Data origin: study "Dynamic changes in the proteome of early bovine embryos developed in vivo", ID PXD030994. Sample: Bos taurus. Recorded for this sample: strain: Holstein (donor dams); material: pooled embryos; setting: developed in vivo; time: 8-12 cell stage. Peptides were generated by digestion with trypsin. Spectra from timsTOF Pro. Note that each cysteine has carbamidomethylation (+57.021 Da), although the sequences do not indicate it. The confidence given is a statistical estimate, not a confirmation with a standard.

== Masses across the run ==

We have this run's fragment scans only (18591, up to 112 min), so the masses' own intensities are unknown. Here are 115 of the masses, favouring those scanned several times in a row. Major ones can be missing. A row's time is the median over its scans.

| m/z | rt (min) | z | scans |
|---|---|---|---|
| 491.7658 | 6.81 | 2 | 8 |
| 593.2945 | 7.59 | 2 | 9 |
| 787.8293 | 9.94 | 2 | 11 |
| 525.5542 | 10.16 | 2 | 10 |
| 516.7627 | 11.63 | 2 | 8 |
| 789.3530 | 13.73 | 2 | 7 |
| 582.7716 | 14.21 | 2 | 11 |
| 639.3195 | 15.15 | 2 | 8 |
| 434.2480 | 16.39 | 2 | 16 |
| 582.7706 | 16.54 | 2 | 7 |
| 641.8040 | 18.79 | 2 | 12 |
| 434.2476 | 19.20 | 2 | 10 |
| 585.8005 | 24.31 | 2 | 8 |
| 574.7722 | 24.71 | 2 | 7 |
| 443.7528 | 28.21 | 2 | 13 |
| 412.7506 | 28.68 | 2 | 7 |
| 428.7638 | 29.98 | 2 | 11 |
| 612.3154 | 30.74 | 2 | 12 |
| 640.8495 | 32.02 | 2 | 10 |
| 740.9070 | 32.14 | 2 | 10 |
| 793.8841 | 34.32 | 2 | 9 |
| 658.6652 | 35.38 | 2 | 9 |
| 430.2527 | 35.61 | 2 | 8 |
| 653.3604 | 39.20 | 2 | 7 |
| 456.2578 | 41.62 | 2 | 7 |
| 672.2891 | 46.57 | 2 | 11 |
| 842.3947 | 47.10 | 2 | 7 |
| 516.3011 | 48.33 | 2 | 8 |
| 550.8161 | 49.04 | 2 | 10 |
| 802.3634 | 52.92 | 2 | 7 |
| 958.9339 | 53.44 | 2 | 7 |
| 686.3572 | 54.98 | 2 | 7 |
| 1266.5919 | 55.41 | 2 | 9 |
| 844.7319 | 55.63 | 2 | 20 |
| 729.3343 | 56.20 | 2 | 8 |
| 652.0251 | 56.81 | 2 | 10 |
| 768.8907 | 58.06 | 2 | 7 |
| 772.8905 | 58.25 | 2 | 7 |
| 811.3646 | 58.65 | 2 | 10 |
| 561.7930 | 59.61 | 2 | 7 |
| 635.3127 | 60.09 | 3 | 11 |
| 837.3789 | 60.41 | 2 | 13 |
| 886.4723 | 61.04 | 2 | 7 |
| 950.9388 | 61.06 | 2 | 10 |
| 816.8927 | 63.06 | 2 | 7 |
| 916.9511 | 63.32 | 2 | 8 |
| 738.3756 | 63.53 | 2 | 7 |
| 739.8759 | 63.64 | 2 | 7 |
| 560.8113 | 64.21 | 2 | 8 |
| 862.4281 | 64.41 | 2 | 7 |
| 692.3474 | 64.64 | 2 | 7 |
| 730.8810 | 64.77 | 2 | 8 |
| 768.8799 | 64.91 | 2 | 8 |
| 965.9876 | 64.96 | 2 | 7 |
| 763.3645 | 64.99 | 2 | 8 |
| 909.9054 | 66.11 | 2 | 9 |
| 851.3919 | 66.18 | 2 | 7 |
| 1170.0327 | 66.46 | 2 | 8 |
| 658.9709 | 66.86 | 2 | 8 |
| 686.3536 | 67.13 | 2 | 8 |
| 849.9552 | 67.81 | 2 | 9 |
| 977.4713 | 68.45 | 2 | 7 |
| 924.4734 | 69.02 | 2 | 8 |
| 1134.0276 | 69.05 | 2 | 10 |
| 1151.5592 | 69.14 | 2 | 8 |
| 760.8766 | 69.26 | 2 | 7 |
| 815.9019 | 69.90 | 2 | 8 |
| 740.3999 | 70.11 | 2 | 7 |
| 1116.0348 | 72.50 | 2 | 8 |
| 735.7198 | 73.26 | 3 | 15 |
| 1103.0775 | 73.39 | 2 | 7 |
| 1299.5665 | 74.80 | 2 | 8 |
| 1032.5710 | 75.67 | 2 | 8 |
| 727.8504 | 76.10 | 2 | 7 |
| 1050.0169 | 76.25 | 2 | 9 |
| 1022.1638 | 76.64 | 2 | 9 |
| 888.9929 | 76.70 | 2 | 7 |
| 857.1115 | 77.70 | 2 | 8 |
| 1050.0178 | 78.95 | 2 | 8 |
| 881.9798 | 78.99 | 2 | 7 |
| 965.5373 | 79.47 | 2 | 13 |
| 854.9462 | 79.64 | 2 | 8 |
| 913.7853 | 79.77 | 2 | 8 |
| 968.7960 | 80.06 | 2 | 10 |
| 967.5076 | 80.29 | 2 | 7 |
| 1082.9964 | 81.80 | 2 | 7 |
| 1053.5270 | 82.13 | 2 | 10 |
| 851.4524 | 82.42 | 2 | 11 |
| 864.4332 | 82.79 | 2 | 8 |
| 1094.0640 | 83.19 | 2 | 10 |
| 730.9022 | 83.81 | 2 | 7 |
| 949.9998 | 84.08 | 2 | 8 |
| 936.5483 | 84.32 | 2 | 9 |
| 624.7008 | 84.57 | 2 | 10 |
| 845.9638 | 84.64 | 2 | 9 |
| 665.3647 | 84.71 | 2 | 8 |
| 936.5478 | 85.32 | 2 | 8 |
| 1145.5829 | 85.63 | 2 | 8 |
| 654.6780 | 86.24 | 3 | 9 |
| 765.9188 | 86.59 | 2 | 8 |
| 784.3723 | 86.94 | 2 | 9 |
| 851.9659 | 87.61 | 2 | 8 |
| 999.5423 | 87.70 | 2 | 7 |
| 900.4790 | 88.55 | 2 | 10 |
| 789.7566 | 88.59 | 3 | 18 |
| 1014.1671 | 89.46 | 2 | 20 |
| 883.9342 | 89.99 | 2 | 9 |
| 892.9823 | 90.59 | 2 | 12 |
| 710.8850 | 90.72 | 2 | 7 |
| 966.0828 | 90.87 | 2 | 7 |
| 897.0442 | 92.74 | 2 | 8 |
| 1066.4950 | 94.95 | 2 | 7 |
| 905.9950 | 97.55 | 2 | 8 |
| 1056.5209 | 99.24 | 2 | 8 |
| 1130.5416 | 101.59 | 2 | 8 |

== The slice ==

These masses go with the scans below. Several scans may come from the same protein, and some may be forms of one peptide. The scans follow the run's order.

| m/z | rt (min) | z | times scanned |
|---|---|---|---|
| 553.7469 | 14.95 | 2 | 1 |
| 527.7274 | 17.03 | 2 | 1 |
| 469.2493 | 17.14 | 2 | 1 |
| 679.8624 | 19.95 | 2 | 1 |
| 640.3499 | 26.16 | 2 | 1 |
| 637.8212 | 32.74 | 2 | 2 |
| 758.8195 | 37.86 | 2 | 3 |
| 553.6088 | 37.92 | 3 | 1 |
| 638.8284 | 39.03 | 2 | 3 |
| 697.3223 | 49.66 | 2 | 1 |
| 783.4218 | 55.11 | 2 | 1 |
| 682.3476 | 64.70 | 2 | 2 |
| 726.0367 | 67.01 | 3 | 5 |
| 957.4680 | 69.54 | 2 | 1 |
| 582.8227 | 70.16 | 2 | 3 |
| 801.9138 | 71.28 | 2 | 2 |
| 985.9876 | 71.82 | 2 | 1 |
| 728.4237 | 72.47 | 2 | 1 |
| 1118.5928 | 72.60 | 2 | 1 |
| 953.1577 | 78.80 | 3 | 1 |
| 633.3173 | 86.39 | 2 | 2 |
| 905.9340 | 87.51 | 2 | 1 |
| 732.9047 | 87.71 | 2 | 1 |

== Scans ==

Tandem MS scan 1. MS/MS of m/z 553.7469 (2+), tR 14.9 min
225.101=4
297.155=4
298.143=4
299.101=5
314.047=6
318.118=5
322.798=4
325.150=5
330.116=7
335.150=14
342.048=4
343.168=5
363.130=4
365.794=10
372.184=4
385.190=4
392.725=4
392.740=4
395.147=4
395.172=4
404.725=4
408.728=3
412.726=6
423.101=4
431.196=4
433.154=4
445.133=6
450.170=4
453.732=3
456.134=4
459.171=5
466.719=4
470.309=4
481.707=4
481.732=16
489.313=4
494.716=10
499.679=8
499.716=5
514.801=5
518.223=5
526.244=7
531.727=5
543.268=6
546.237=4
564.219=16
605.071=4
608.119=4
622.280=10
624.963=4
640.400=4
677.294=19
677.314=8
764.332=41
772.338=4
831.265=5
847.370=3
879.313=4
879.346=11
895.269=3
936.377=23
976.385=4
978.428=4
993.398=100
Peaks accounted for:
- 335.150: y2
- 450.170: y3
- 564.219: y4
- 677.294: y5
- 764.332: y6
- 879.346: y7
- 936.377: y8
- 993.398: y9
- 343.168: b4
- 543.268: b6
- 772.338: b8
- 318.118: y2-NH3
- 433.154: y3-NH3
- 976.385: y9-NH3
- 325.150: b4-H2O
Best candidate: IGGDSLNDCR
Posterior probability: 99%
Protein: E3 ubiquitin-protein ligase UHRF1 (UHRF1, A7E320)

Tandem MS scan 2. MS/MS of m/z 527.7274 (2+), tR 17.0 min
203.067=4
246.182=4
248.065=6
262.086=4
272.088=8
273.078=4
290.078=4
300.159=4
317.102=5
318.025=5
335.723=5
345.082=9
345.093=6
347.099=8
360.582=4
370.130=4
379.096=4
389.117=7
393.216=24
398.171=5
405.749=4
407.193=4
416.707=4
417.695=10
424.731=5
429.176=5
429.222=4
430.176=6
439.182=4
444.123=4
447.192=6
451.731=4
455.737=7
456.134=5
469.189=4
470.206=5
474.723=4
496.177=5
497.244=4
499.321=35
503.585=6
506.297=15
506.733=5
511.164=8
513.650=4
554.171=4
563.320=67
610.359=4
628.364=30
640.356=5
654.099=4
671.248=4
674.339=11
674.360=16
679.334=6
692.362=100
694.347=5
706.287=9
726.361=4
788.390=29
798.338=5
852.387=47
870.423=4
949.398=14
Peaks accounted for:
- 246.182: y2
- 393.216: y3
- 506.297: y4
- 563.320: y5
- 692.362: y6
- 852.387: y7
- 203.067: b2
- 499.321: y5-CH4SO
- 628.364: y6-CH4SO
- 674.360: y6-H2O
- 788.390: y7-CH4SO
- 417.695: y7-H2O(2+)
- 345.082: b3-H2O
- 262.086: CE-CO internal
- 290.078: CE internal
- 347.099: CEG internal
- 447.192: EGLM[Oxidation] internal
Best candidate: DSCEGLM[Oxidation]VK
Posterior probability: 99%
Protein: DNA ligase (LIG1, A0A3S5ZPU0)

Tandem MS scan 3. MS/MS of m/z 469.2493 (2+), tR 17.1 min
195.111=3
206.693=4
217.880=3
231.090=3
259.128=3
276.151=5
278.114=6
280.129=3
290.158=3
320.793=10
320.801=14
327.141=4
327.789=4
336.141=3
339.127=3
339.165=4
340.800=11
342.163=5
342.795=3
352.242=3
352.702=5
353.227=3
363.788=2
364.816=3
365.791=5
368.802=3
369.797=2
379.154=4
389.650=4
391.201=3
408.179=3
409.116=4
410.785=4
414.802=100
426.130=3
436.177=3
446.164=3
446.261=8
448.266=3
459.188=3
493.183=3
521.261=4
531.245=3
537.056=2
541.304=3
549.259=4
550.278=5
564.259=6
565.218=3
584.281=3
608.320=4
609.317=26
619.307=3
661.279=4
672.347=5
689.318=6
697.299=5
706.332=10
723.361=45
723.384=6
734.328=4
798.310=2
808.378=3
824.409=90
Peaks accounted for:
- 276.151: y2
- 446.261: y4
- 609.317: y5
- 723.361: y6
- 824.409: y7
- 549.259: b5
- 259.128: y2-NH3
- 706.332: y6-NH3
- 531.245: b5-H2O
- 436.177: TNYG internal
Best candidate: ITNYGIEK
Posterior probability: 99%
Protein: Keratocan (KERA, O62702)

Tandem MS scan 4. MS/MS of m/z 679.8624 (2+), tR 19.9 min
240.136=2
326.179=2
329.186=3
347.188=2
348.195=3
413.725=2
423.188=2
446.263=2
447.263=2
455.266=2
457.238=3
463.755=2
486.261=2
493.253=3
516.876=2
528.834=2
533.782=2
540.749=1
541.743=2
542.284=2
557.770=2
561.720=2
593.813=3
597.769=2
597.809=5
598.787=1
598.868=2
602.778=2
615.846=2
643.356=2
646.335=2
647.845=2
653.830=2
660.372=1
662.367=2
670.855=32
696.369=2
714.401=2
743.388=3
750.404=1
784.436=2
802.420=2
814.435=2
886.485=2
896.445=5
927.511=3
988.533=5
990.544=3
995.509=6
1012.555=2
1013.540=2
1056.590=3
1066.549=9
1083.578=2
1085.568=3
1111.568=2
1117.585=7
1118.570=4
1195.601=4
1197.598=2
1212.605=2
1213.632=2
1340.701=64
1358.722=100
Peaks accounted for:
- 347.188: y3
- 446.263: y4
- 646.335: y6
- 988.533: y9
- 1117.585: y10
- 615.846: y11(2+)
- 784.436: b7
- 457.238: b8(2+)
- 1012.555: b9
- 1083.578: b10
- 542.284: b10(2+)
- 1212.605: b11
- 329.186: y3-H2O
- 486.261: y9-NH3(2+)
- 1213.632: y11-NH3
- 696.369: b6-NH3
- 348.195: b6-H2O(2+)
- 896.445: b8-NH3
- 995.509: b9-NH3
- 1066.549: b10-NH3
- 533.782: b10-NH3(2+)
- 1195.601: b11-NH3
- 597.809: b11-H2O(2+)
- 670.855: p-H2O(2+)
- 1358.722: p
Best candidate: QLESVRAEVAEK
Posterior probability: 99%
Protein: DNA ligase (LIG1, A0A3S5ZPU0)

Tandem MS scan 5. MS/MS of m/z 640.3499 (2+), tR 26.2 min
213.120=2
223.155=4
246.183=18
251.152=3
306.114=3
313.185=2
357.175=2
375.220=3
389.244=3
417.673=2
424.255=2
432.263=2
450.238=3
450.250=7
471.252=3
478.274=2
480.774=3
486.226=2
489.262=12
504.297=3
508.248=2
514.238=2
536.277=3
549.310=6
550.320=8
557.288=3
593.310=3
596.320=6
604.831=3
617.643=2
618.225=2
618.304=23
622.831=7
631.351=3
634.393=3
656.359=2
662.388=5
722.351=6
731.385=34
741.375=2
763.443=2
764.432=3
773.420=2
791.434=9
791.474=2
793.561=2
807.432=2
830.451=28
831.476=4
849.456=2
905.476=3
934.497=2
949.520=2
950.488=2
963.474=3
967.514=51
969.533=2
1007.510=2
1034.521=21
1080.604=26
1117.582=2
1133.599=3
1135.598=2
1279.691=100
Peaks accounted for:
- 246.183: y2
- 375.220: y3
- 489.262: y5
- 618.304: y6
- 731.385: y7
- 830.451: y8
- 967.514: y9
- 1080.604: y10
- 604.831: y11(2+)
- 313.185: b3
- 450.250: b4
- 549.310: b5
- 662.388: b6
- 791.434: b7
- 905.476: b9
- 1034.521: b10
- 1133.599: b11
- 471.252: y5-H2O
- 950.488: y9-NH3
- 596.320: y11-NH3(2+)
- 773.420: b7-H2O
- 763.443: a7
- 631.351: p-H2O(2+)
- 1279.691: p
- 357.175: LEGG internal
- 478.274: QIHV internal
Best candidate: AQIHVLEGGEVK
Posterior probability: 99%
Protein: DNA ligase (LIG1, A0A3S5ZPU0)

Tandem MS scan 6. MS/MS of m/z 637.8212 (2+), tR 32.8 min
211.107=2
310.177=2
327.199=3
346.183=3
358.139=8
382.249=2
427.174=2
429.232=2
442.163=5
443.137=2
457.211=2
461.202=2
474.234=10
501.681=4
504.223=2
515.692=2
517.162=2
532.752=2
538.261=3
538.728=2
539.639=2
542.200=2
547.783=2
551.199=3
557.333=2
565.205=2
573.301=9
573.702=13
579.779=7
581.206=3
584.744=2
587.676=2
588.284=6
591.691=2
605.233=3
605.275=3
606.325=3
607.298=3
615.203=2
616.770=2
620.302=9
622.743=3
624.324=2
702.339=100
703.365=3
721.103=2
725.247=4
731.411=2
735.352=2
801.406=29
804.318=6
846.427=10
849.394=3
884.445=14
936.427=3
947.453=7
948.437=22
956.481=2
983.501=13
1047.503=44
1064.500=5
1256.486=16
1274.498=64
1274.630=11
Peaks accounted for:
- 702.339: y6
- 801.406: y7
- 948.437: y8
- 1047.503: y9
- 588.284: y10(2+)
- 327.199: b3
- 474.234: b4
- 573.301: b5
- 983.501: y9-CH4SO
- 211.107: b2-NH3
- 310.177: b3-NH3
- 457.211: b4-NH3
- 1274.630: p
Best candidate: VQVM[Oxidation]VPEAETR
Posterior probability: 99%
Protein: Uncharacterized protein (LOC515570, F1MF76)

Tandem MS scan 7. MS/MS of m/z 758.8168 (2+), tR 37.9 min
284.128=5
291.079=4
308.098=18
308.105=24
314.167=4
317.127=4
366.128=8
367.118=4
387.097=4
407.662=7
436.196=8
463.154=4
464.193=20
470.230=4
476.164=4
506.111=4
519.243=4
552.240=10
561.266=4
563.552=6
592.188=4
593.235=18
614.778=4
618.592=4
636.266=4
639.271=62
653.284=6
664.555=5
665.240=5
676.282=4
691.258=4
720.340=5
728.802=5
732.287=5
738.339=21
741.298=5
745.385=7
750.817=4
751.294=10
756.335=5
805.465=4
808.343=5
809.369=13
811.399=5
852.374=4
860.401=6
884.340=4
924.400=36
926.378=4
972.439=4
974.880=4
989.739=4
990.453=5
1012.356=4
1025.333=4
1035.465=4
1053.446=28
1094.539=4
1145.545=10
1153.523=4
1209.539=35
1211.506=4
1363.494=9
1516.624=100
Peaks accounted for:
- 552.240: y4
- 639.271: y5
- 738.339: y6
- 809.369: y7
- 924.400: y8
- 1053.446: y9
- 1209.539: y11
- 308.105: b2
- 464.193: b4
- 593.235: b5
- 860.401: y8-CH4SO
- 676.282: y12-H2O(2+)
- 436.196: a4
- 1516.624: p
- 317.127: CGV internal
Best candidate: FCGVEDAVSEM[Oxidation]TR
Posterior probability: 99%
Protein: Phosphoserine phosphatase (PSPH, Q2KHU0)

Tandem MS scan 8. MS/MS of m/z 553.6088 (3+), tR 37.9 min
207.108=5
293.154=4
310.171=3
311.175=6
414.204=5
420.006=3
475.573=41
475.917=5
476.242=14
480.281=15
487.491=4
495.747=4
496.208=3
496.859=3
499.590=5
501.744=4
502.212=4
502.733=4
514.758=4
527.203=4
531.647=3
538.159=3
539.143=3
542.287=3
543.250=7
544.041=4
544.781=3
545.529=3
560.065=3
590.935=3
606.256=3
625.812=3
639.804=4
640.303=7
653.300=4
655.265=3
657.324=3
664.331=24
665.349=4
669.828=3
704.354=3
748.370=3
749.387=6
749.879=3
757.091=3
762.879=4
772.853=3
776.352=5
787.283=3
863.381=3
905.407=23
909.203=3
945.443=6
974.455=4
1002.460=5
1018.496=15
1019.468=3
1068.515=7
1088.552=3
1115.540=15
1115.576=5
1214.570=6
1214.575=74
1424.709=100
Peaks accounted for:
- 310.171: y2
- 480.281: y4
- 514.758: y8(2+)
- 1214.575: y10
- 664.331: y11(2+)
- 1424.709: y12
- 475.573: y12(3+)
- 748.370: y13(2+)
- 293.154: y2-NH3
- 1068.515: y9-NH3
- 704.354: y12-NH3(2+)
- 207.108: a2
Best candidate: YAPIEGNRYDGIYK
Posterior probability: 99%
Protein: E3 ubiquitin-protein ligase UHRF1 (UHRF1, A7E320)

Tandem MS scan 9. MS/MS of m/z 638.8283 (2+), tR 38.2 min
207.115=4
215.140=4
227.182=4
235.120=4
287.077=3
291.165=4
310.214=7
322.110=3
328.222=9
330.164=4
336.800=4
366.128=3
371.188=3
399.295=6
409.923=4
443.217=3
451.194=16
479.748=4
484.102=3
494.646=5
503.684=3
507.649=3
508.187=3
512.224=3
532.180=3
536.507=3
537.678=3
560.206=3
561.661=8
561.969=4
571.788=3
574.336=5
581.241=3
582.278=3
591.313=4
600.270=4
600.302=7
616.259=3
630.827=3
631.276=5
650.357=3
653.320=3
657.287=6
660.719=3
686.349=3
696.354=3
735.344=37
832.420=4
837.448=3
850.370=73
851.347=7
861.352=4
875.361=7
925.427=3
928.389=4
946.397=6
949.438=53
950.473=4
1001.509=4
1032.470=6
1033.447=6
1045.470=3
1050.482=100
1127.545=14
Peaks accounted for:
- 291.165: y3
- 451.194: y4
- 735.344: y7
- 850.370: y8
- 949.438: y9
- 1050.482: y10
- 328.222: b3
- 1032.470: y10-H2O
- 1033.447: y10-NH3
- 310.214: b3-H2O
- 696.354: b7-NH3
- 215.140: IT internal
Best candidate: LITVDGNICSGK
Posterior probability: 99%
Protein: NADH dehydrogenase [ubiquinone] 1 alpha subcomplex subunit 10, mitochondrial (NDUFA10, P34942)

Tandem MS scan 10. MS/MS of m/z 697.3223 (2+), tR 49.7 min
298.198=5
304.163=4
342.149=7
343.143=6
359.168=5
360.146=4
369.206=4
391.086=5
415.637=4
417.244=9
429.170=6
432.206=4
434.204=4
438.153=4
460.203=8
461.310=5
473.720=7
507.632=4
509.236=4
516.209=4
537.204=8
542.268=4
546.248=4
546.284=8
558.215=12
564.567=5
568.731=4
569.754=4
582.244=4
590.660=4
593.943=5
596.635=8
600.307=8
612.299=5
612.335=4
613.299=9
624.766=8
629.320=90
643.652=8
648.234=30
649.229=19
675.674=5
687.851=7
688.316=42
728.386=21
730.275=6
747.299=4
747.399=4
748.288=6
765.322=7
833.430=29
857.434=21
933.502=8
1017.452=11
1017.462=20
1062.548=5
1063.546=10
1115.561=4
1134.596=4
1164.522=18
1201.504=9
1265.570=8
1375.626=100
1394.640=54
Peaks accounted for:
- 304.163: y2
- 417.244: y3
- 629.320: y5
- 728.386: y6
- 857.434: y7
- 1017.462: y8
- 509.236: y8(2+)
- 1164.522: y9
- 1265.570: y10
- 537.204: b4
- 765.322: b6
- 612.299: y5-NH3
- 359.168: b3-H2O
- 648.234: b5-H2O
- 649.229: b5-NH3
- 747.299: b6-H2O
- 748.288: b6-NH3
- 1201.504: b10-H2O
- 688.316: p-H2O(2+)
Best candidate: QTFCEVPDLER
Posterior probability: 99%
Protein: DNA ligase (LIG1, A0A3S5ZPU0)

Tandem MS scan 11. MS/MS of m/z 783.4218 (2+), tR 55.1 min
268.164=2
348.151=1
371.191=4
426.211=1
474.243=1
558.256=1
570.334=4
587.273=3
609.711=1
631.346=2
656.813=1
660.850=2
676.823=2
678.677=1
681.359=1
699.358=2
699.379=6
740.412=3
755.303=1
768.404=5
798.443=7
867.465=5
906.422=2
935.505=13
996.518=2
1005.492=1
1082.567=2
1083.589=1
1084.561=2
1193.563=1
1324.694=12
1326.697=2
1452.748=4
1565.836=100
Peaks accounted for:
- 570.334: y5
- 699.379: y6
- 798.443: y7
- 935.505: y8
- 1082.567: y9
- 1324.694: y11
- 1452.748: y12
- 371.191: b3
- 631.346: b5
- 768.404: b6
- 867.465: b7
- 996.518: b8
- 681.359: y6-H2O
- 1565.836: p
- 268.164: PGL internal
Best candidate: IQELFHVEPGLQR
Posterior probability: 99%
Protein: E3 ubiquitin-protein ligase UHRF1 (UHRF1, A7E320)

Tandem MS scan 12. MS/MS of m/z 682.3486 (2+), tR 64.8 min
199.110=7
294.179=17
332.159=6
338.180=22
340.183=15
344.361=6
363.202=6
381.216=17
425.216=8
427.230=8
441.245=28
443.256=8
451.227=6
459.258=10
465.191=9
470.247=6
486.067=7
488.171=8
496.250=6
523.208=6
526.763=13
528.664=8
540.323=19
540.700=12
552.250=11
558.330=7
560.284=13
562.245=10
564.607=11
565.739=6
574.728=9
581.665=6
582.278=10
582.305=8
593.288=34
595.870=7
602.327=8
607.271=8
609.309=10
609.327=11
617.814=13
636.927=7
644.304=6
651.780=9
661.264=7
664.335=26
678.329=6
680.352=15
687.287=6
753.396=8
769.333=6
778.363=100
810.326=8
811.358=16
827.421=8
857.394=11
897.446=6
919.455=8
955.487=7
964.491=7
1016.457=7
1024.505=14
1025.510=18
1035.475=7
Peaks accounted for:
- 381.216: y3
- 593.288: y5
- 664.335: y6
- 778.363: y8
- 1024.505: y10
- 617.814: y12(2+)
- 340.183: b3
- 363.202: y3-H2O
- 560.284: y11-H2O(2+)
- 609.309: y12-NH3(2+)
- 753.396: b8-H2O
- 199.110: a2
Best candidate: EPLFVGGAPDFSK
Posterior probability: 90%
Protein: Agrin (AGRN, A0A3Q1LTY7)

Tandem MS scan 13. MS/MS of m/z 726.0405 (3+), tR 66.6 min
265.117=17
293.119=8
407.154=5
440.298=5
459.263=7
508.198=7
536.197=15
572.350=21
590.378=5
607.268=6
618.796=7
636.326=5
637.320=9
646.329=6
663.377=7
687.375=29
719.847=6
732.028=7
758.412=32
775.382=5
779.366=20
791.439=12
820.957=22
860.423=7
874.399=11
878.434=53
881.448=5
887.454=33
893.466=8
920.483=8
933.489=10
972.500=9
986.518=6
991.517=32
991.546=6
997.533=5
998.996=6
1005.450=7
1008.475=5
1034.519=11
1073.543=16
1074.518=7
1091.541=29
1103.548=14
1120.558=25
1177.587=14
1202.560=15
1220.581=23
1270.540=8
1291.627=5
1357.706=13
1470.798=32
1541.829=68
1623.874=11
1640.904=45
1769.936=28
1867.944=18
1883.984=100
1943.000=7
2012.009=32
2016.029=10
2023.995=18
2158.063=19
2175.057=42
Peaks accounted for:
- 459.263: y4
- 572.350: y5
- 687.375: y6
- 758.412: y7
- 887.454: y8
- 986.518: y9
- 1073.543: y10
- 1357.706: y12
- 1470.798: y13
- 1541.829: y14
- 1640.904: y15
- 820.957: y15(2+)
- 1769.936: y16
- 1883.984: y17
- 407.154: b3
- 536.197: b4
- 1103.548: b9
- 1623.874: y15-NH3
- 933.489: y17-H2O(2+)
- 636.326: b11-H2O(2+)
- 265.117: a2
- 508.198: a4
- 440.298: VALR internal
Best candidate: YENEVALRQSVEADINGLR
Posterior probability: 90%
Protein: Keratin, type I cytoskeletal 10 (KRT10, P13645, Homo sapiens) (or a close relative), a common contaminant

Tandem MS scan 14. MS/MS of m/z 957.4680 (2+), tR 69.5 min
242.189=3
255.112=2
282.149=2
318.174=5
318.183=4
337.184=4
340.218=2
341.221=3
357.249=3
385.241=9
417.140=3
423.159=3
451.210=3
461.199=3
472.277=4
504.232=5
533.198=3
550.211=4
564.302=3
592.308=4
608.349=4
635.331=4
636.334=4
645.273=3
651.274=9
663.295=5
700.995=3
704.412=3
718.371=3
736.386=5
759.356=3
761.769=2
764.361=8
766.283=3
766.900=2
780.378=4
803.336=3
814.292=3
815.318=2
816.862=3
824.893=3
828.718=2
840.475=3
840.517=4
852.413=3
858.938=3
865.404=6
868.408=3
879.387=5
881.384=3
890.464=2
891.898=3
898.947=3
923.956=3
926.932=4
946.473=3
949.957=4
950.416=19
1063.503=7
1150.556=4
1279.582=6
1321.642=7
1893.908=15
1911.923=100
Peaks accounted for:
- 318.174: y3
- 504.232: y5
- 651.274: y6
- 764.361: y7
- 879.387: y8
- 950.416: y9
- 1063.503: y10
- 1279.582: y12
- 865.404: y16(2+)
- 385.241: b4
- 472.277: b5
- 635.331: b6
- 736.386: b7
- 1150.556: b11
- 891.898: y17-H2O(2+)
- 718.371: b7-H2O
- 946.473: b9-H2O
- 357.249: a4
Best candidate: LAVTSYTDIADLM[Oxidation]DAGNK
Posterior probability: 90%
Protein: plus-end-directed kinesin ATPase (KIF1B, A0AAA9TZH9)

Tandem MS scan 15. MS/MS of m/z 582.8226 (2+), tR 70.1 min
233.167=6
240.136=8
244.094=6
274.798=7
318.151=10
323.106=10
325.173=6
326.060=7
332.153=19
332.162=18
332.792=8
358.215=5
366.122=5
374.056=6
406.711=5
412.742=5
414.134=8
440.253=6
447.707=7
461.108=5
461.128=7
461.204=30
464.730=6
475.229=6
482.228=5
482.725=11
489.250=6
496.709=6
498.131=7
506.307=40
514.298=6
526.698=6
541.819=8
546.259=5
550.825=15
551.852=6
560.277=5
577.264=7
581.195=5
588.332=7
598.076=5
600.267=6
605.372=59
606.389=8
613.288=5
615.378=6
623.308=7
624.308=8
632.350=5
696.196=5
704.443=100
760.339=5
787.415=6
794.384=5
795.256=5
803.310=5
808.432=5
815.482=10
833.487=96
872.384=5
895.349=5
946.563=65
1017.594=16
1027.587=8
Peaks accounted for:
- 506.307: y4
- 605.372: y5
- 704.443: y6
- 833.487: y7
- 946.563: y8
- 1017.594: y9
- 332.162: b3
- 461.204: b4
- 560.277: b5
- 815.482: y7-H2O
- 550.825: p-CH4SO(2+)
Best candidate: M[Oxidation]ALEVVFLAR
Posterior probability: 99%
Protein: Agrin (AGRN, A0A3Q1LTY7)

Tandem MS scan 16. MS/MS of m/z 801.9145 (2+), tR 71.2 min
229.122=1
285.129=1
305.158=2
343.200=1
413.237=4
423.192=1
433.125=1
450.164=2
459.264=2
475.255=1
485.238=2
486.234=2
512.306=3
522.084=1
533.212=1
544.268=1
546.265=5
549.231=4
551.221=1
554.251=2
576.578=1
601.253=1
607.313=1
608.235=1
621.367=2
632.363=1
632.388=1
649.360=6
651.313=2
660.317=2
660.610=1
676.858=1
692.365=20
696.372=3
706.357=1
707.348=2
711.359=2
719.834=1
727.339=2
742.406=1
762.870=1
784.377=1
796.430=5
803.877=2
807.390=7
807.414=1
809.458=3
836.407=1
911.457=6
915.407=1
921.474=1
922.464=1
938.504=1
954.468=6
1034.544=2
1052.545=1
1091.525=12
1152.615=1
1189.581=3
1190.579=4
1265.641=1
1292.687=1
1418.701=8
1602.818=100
Peaks accounted for:
- 692.365: y6
- 807.390: y7
- 954.468: y8
- 1091.525: y9
- 546.265: y9(2+)
- 1190.579: y10
- 660.317: y11(2+)
- 1418.701: y12
- 413.237: b4
- 512.306: b5
- 649.360: b6
- 796.430: b7
- 911.457: b8
- 305.158: y2-NH3
- 651.313: y11-H2O(2+)
- 621.367: a6
- 1602.818: p
Best candidate: AIVEVHFDPTTAFR
Posterior probability: 99%
Protein: Agrin (AGRN, A0A3Q1LTY7)
Further peaks fit a co-eluting peptide: TSM[Oxidation]NVNEIFM[Oxidation]AIAK (2+), giving b4 450.164, b5 549.231, y6 696.372, y7 809.458, y9 1052.545, y11 1265.641

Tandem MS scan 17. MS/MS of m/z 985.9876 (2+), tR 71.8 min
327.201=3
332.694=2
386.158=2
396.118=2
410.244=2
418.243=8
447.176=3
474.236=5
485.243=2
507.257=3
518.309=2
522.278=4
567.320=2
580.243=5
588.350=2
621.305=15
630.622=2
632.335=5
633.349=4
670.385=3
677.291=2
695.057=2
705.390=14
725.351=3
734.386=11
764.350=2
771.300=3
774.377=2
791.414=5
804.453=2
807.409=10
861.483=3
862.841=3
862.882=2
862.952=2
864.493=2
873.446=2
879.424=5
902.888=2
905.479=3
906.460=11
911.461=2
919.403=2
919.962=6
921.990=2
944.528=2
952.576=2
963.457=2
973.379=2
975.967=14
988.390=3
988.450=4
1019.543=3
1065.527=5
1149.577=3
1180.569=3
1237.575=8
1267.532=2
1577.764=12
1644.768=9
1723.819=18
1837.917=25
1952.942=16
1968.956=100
Peaks accounted for:
- 418.243: y4
- 705.390: y7
- 804.453: y8
- 861.483: y9
- 1065.527: y11
- 1180.569: y12
- 1237.575: y13
- 1644.768: y16
- 879.424: y17(2+)
- 327.201: b3
- 474.236: b4
- 621.305: b5
- 734.386: b6
- 791.414: b7
- 963.457: b9
- 919.962: y18-H2O(2+)
- 774.377: b7-NH3
Best candidate: NVIM[Oxidation]FLGDGM[Oxidation]GVSTVTAAR
Posterior probability: 99%
Protein: Alkaline phosphatase, tissue-nonspecific isozyme (ALPL, P09487)

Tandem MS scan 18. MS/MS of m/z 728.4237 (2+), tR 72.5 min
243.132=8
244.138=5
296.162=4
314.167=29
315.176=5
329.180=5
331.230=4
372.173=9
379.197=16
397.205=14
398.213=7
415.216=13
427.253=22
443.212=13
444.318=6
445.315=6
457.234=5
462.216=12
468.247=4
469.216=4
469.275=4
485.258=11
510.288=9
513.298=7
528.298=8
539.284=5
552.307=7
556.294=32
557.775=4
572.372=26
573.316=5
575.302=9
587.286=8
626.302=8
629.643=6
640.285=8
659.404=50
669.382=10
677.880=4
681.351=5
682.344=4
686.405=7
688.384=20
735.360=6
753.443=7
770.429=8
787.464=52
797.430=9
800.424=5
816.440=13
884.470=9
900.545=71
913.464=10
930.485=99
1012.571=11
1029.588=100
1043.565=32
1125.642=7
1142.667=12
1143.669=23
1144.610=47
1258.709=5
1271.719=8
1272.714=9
Peaks accounted for:
- 331.230: y3
- 444.318: y4
- 572.372: y5
- 659.404: y6
- 787.464: y7
- 900.545: y8
- 1029.588: y9
- 1142.667: y10
- 1271.719: y11
- 314.167: b3
- 427.253: b4
- 556.294: b5
- 669.382: b6
- 797.430: b7
- 884.470: b8
- 770.429: y7-NH3
- 1012.571: y9-NH3
- 1125.642: y10-NH3
- 296.162: b3-H2O
- 528.298: a5
- 243.132: LE internal
- 329.180: LQS internal
- 372.173: EIE internal
- 457.234: LQSQ internal
- 485.258: LEIE internal
- 1272.714: y11 13C
Best candidate: ALEIELQSQLALK
Posterior probability: 99%
Protein: Keratin, type I cytoskeletal 10 (KRT10, P13645, Homo sapiens) (or a close relative), a common contaminant

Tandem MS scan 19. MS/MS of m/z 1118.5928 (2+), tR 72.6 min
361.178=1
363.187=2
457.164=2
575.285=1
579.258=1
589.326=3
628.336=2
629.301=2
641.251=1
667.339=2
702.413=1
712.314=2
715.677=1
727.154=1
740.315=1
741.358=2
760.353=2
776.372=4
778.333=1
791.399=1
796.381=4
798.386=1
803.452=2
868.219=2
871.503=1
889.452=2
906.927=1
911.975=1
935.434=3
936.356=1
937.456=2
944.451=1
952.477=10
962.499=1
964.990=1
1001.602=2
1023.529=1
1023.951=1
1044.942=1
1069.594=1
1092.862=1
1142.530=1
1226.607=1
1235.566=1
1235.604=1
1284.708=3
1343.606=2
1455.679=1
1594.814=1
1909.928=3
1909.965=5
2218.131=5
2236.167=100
Peaks accounted for:
- 589.326: y5
- 702.413: y6
- 803.452: y7
- 1001.602: y9
- 1284.708: y12
- 1909.965: y19
- 667.339: b7
- 796.381: b8
- 952.477: b10
- 1235.604: b13
- 935.434: b10-NH3
- 2236.167: p
Best candidate: VLNGPEGEGVPDAVVTLNSQIK
Posterior probability: 90%
Protein: Uncharacterized protein (LOC515570, F1MF76)

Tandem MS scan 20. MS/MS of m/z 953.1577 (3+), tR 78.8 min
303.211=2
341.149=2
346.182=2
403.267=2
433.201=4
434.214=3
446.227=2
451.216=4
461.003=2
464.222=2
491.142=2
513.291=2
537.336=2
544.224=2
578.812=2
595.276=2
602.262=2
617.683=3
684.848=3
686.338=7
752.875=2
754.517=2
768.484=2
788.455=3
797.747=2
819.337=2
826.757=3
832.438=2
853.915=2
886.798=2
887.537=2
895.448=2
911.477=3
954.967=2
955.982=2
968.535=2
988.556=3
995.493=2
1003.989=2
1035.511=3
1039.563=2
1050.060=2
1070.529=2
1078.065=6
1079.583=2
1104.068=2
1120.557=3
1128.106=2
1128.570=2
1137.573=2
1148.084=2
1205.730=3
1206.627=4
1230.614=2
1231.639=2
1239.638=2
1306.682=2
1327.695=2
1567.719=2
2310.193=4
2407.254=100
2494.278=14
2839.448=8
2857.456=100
Peaks accounted for:
- 788.455: y8
- 988.556: y10
- 684.848: y13(2+)
- 2310.193: y22
- 2407.254: y23
- 2494.278: y24
- 451.216: b4
- 1035.511: b19(2+)
- 1327.695: b25(2+)
- 346.182: b3-H2O
- 433.201: b4-H2O
- 686.338: b7-H2O
- 1120.557: b11-H2O
- 2857.456: p
Best candidate: YSLSPGVGYLTLHTQDHTVASIDVVGK
Posterior probability: 90%
Protein: Protein-arginine deiminase (PADI6, A0AAA9TGP5)

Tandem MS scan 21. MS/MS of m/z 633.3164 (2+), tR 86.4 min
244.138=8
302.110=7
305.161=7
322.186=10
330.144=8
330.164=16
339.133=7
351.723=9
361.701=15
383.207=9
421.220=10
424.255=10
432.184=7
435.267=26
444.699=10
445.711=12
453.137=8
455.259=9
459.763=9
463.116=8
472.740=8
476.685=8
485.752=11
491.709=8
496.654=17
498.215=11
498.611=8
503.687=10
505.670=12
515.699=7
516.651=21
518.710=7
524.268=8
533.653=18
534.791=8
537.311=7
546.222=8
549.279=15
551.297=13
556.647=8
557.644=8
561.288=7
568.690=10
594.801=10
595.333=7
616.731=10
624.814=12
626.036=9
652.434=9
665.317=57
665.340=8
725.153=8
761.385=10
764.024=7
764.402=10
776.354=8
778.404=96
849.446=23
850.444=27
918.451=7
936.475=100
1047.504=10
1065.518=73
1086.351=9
Peaks accounted for:
- 322.186: y2
- 435.267: y3
- 665.317: y5
- 778.404: y6
- 849.446: y7
- 936.475: y8
- 1065.518: y9
- 330.164: b3
- 305.161: y2-NH3
- 761.385: y6-NH3
- 1047.504: y9-H2O
- 624.814: p-NH3(2+)
Best candidate: SIESALDDLFR
Posterior probability: 99%
Protein: Agrin (AGRN, A0A3Q1LTY7)

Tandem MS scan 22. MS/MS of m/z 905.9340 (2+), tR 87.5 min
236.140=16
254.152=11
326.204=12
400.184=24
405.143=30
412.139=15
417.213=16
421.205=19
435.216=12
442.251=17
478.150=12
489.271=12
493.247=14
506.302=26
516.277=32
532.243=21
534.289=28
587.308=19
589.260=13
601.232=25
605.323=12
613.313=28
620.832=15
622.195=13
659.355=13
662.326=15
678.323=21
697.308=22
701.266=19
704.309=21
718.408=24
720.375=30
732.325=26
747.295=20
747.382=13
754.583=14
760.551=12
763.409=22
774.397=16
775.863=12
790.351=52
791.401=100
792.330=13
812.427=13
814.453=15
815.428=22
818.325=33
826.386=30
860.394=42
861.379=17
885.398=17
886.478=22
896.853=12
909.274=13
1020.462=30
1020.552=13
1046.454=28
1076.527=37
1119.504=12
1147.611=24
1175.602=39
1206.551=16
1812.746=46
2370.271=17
Peaks accounted for:
- 1020.462: y11
- 1206.551: y12
- 435.216: b4
- 534.289: b5
- 605.323: b6
- 791.401: b7
- 1076.527: b10
- 1175.602: b11
- 400.184: y5-H2O
- 254.152: b3-H2O
- 417.213: b4-H2O
- 516.277: b5-H2O
- 587.308: b6-H2O
- 886.478: b8-H2O
- 763.409: a7
- 1147.611: a11
- 405.143: M[Oxidation]AEG internal
- 421.205: ASYV internal
Best candidate: LASYVAWIDGVM[Oxidation]AEGAAA
Posterior probability: 90%
Protein: Complement factor D (CFD, Q3T0A3)

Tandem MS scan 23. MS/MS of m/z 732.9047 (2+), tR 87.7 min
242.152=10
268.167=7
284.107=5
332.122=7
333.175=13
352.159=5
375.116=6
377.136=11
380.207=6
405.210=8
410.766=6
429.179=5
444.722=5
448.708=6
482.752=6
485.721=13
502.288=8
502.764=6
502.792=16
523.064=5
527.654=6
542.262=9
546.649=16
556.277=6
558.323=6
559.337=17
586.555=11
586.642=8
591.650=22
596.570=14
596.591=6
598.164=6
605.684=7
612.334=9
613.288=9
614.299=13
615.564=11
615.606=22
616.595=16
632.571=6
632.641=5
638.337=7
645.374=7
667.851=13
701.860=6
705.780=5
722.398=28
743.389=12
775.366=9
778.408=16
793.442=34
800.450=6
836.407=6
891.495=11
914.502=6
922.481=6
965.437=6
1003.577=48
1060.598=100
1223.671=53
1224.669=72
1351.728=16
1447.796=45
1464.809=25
Peaks accounted for:
- 333.175: y3
- 559.337: y5
- 722.398: y6
- 793.442: y7
- 1003.577: y9
- 502.288: y9(2+)
- 1060.598: y10
- 1223.671: y11
- 612.334: y11(2+)
- 1351.728: y12
- 242.152: b2
- 405.210: b3
- 667.851: y12-NH3(2+)
- 542.262: b5-NH3
- 1464.809: p
- 558.323: PLAYI internal
- 1224.669: y11 13C
Best candidate: LQYGPLAYILGEK
Posterior probability: 99%
Protein: NADH dehydrogenase [ubiquinone] 1 alpha subcomplex subunit 10, mitochondrial (NDUFA10, P34942)

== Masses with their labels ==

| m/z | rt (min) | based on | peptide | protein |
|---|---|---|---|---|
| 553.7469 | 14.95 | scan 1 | IGGDSLNDCR | UHRF1 |
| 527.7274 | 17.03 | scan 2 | DSCEGLM[Oxidation]VK | LIG1 |
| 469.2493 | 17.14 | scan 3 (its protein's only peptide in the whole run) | ITNYGIEK | KERA (rests on one peptide) |
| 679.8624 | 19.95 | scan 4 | QLESVRAEVAEK | LIG1 |
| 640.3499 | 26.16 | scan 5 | AQIHVLEGGEVK | LIG1 |
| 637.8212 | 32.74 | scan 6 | VQVM[Oxidation]VPEAETR | Uncharacterized protein (F1MF76) |
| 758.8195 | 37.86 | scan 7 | FCGVEDAVSEM[Oxidation]TR | PSPH |
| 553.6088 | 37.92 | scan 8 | YAPIEGNRYDGIYK | UHRF1 |
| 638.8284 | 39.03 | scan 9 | LITVDGNICSGK | NDUFA10 |
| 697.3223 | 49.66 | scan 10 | QTFCEVPDLER | LIG1 |
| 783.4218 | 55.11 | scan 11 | IQELFHVEPGLQR | UHRF1 |
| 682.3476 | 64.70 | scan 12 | EPLFVGGAPDFSK | AGRN |
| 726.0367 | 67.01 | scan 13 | YENEVALRQSVEADINGLR | KRT10 of Homo sapiens (or a close relative), a contaminant |
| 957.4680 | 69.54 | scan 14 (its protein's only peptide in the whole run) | LAVTSYTDIADLM[Oxidation]DAGNK | KIF1B (rests on one peptide) |
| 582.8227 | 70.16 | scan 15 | M[Oxidation]ALEVVFLAR | AGRN |
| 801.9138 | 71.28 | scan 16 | AIVEVHFDPTTAFR | AGRN |
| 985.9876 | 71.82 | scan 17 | NVIM[Oxidation]FLGDGM[Oxidation]GVSTVTAAR | ALPL |
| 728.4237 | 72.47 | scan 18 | ALEIELQSQLALK | KRT10 of Homo sapiens (or a close relative), a contaminant |
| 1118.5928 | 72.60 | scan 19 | VLNGPEGEGVPDAVVTLNSQIK | Uncharacterized protein (F1MF76) |
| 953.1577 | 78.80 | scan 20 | YSLSPGVGYLTLHTQDHTVASIDVVGK | PADI6 |
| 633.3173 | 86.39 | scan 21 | SIESALDDLFR | AGRN |
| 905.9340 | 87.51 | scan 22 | LASYVAWIDGVM[Oxidation]AEGAAA | CFD |
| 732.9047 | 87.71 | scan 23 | LQYGPLAYILGEK | NDUFA10 |

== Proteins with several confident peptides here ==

- Scans 1, 8 and 11: 3 peptides of E3 ubiquitin-protein ligase UHRF1 (UHRF1, A7E320). These scans cover residues 32-44, 265-274 and 551-564 of its 786 residues.
- Scans 2, 4, 5 and 10: 4 peptides of DNA ligase (LIG1, A0A3S5ZPU0). These scans cover residues 514-525, 654-664, 723-734 and 866-874 of its 1068 residues.
- Scans 6 and 19: 2 peptides of Uncharacterized protein (LOC515570, F1MF76). These scans cover residues 335-356 and 464-474 of its 1222 residues.
- Scans 9 and 23: 2 peptides of NADH dehydrogenase [ubiquinone] 1 alpha subcomplex subunit 10, mitochondrial (NDUFA10, P34942). These scans cover residues 24-36 and 47-58 of its 343 residues.
- Scans 12, 15, 16 and 21: 4 peptides of Agrin (AGRN, A0A3Q1LTY7). These scans cover residues 1193-1203, 1227-1240, 1685-1694 and 1784-1796 of its 2068 residues.
- Scans 13 and 18: 2 peptides of Keratin, type I cytoskeletal 10 (KRT10, P13645, Homo sapiens), a common contaminant. These scans cover residues 238-256 and 374-386 of its 584 residues.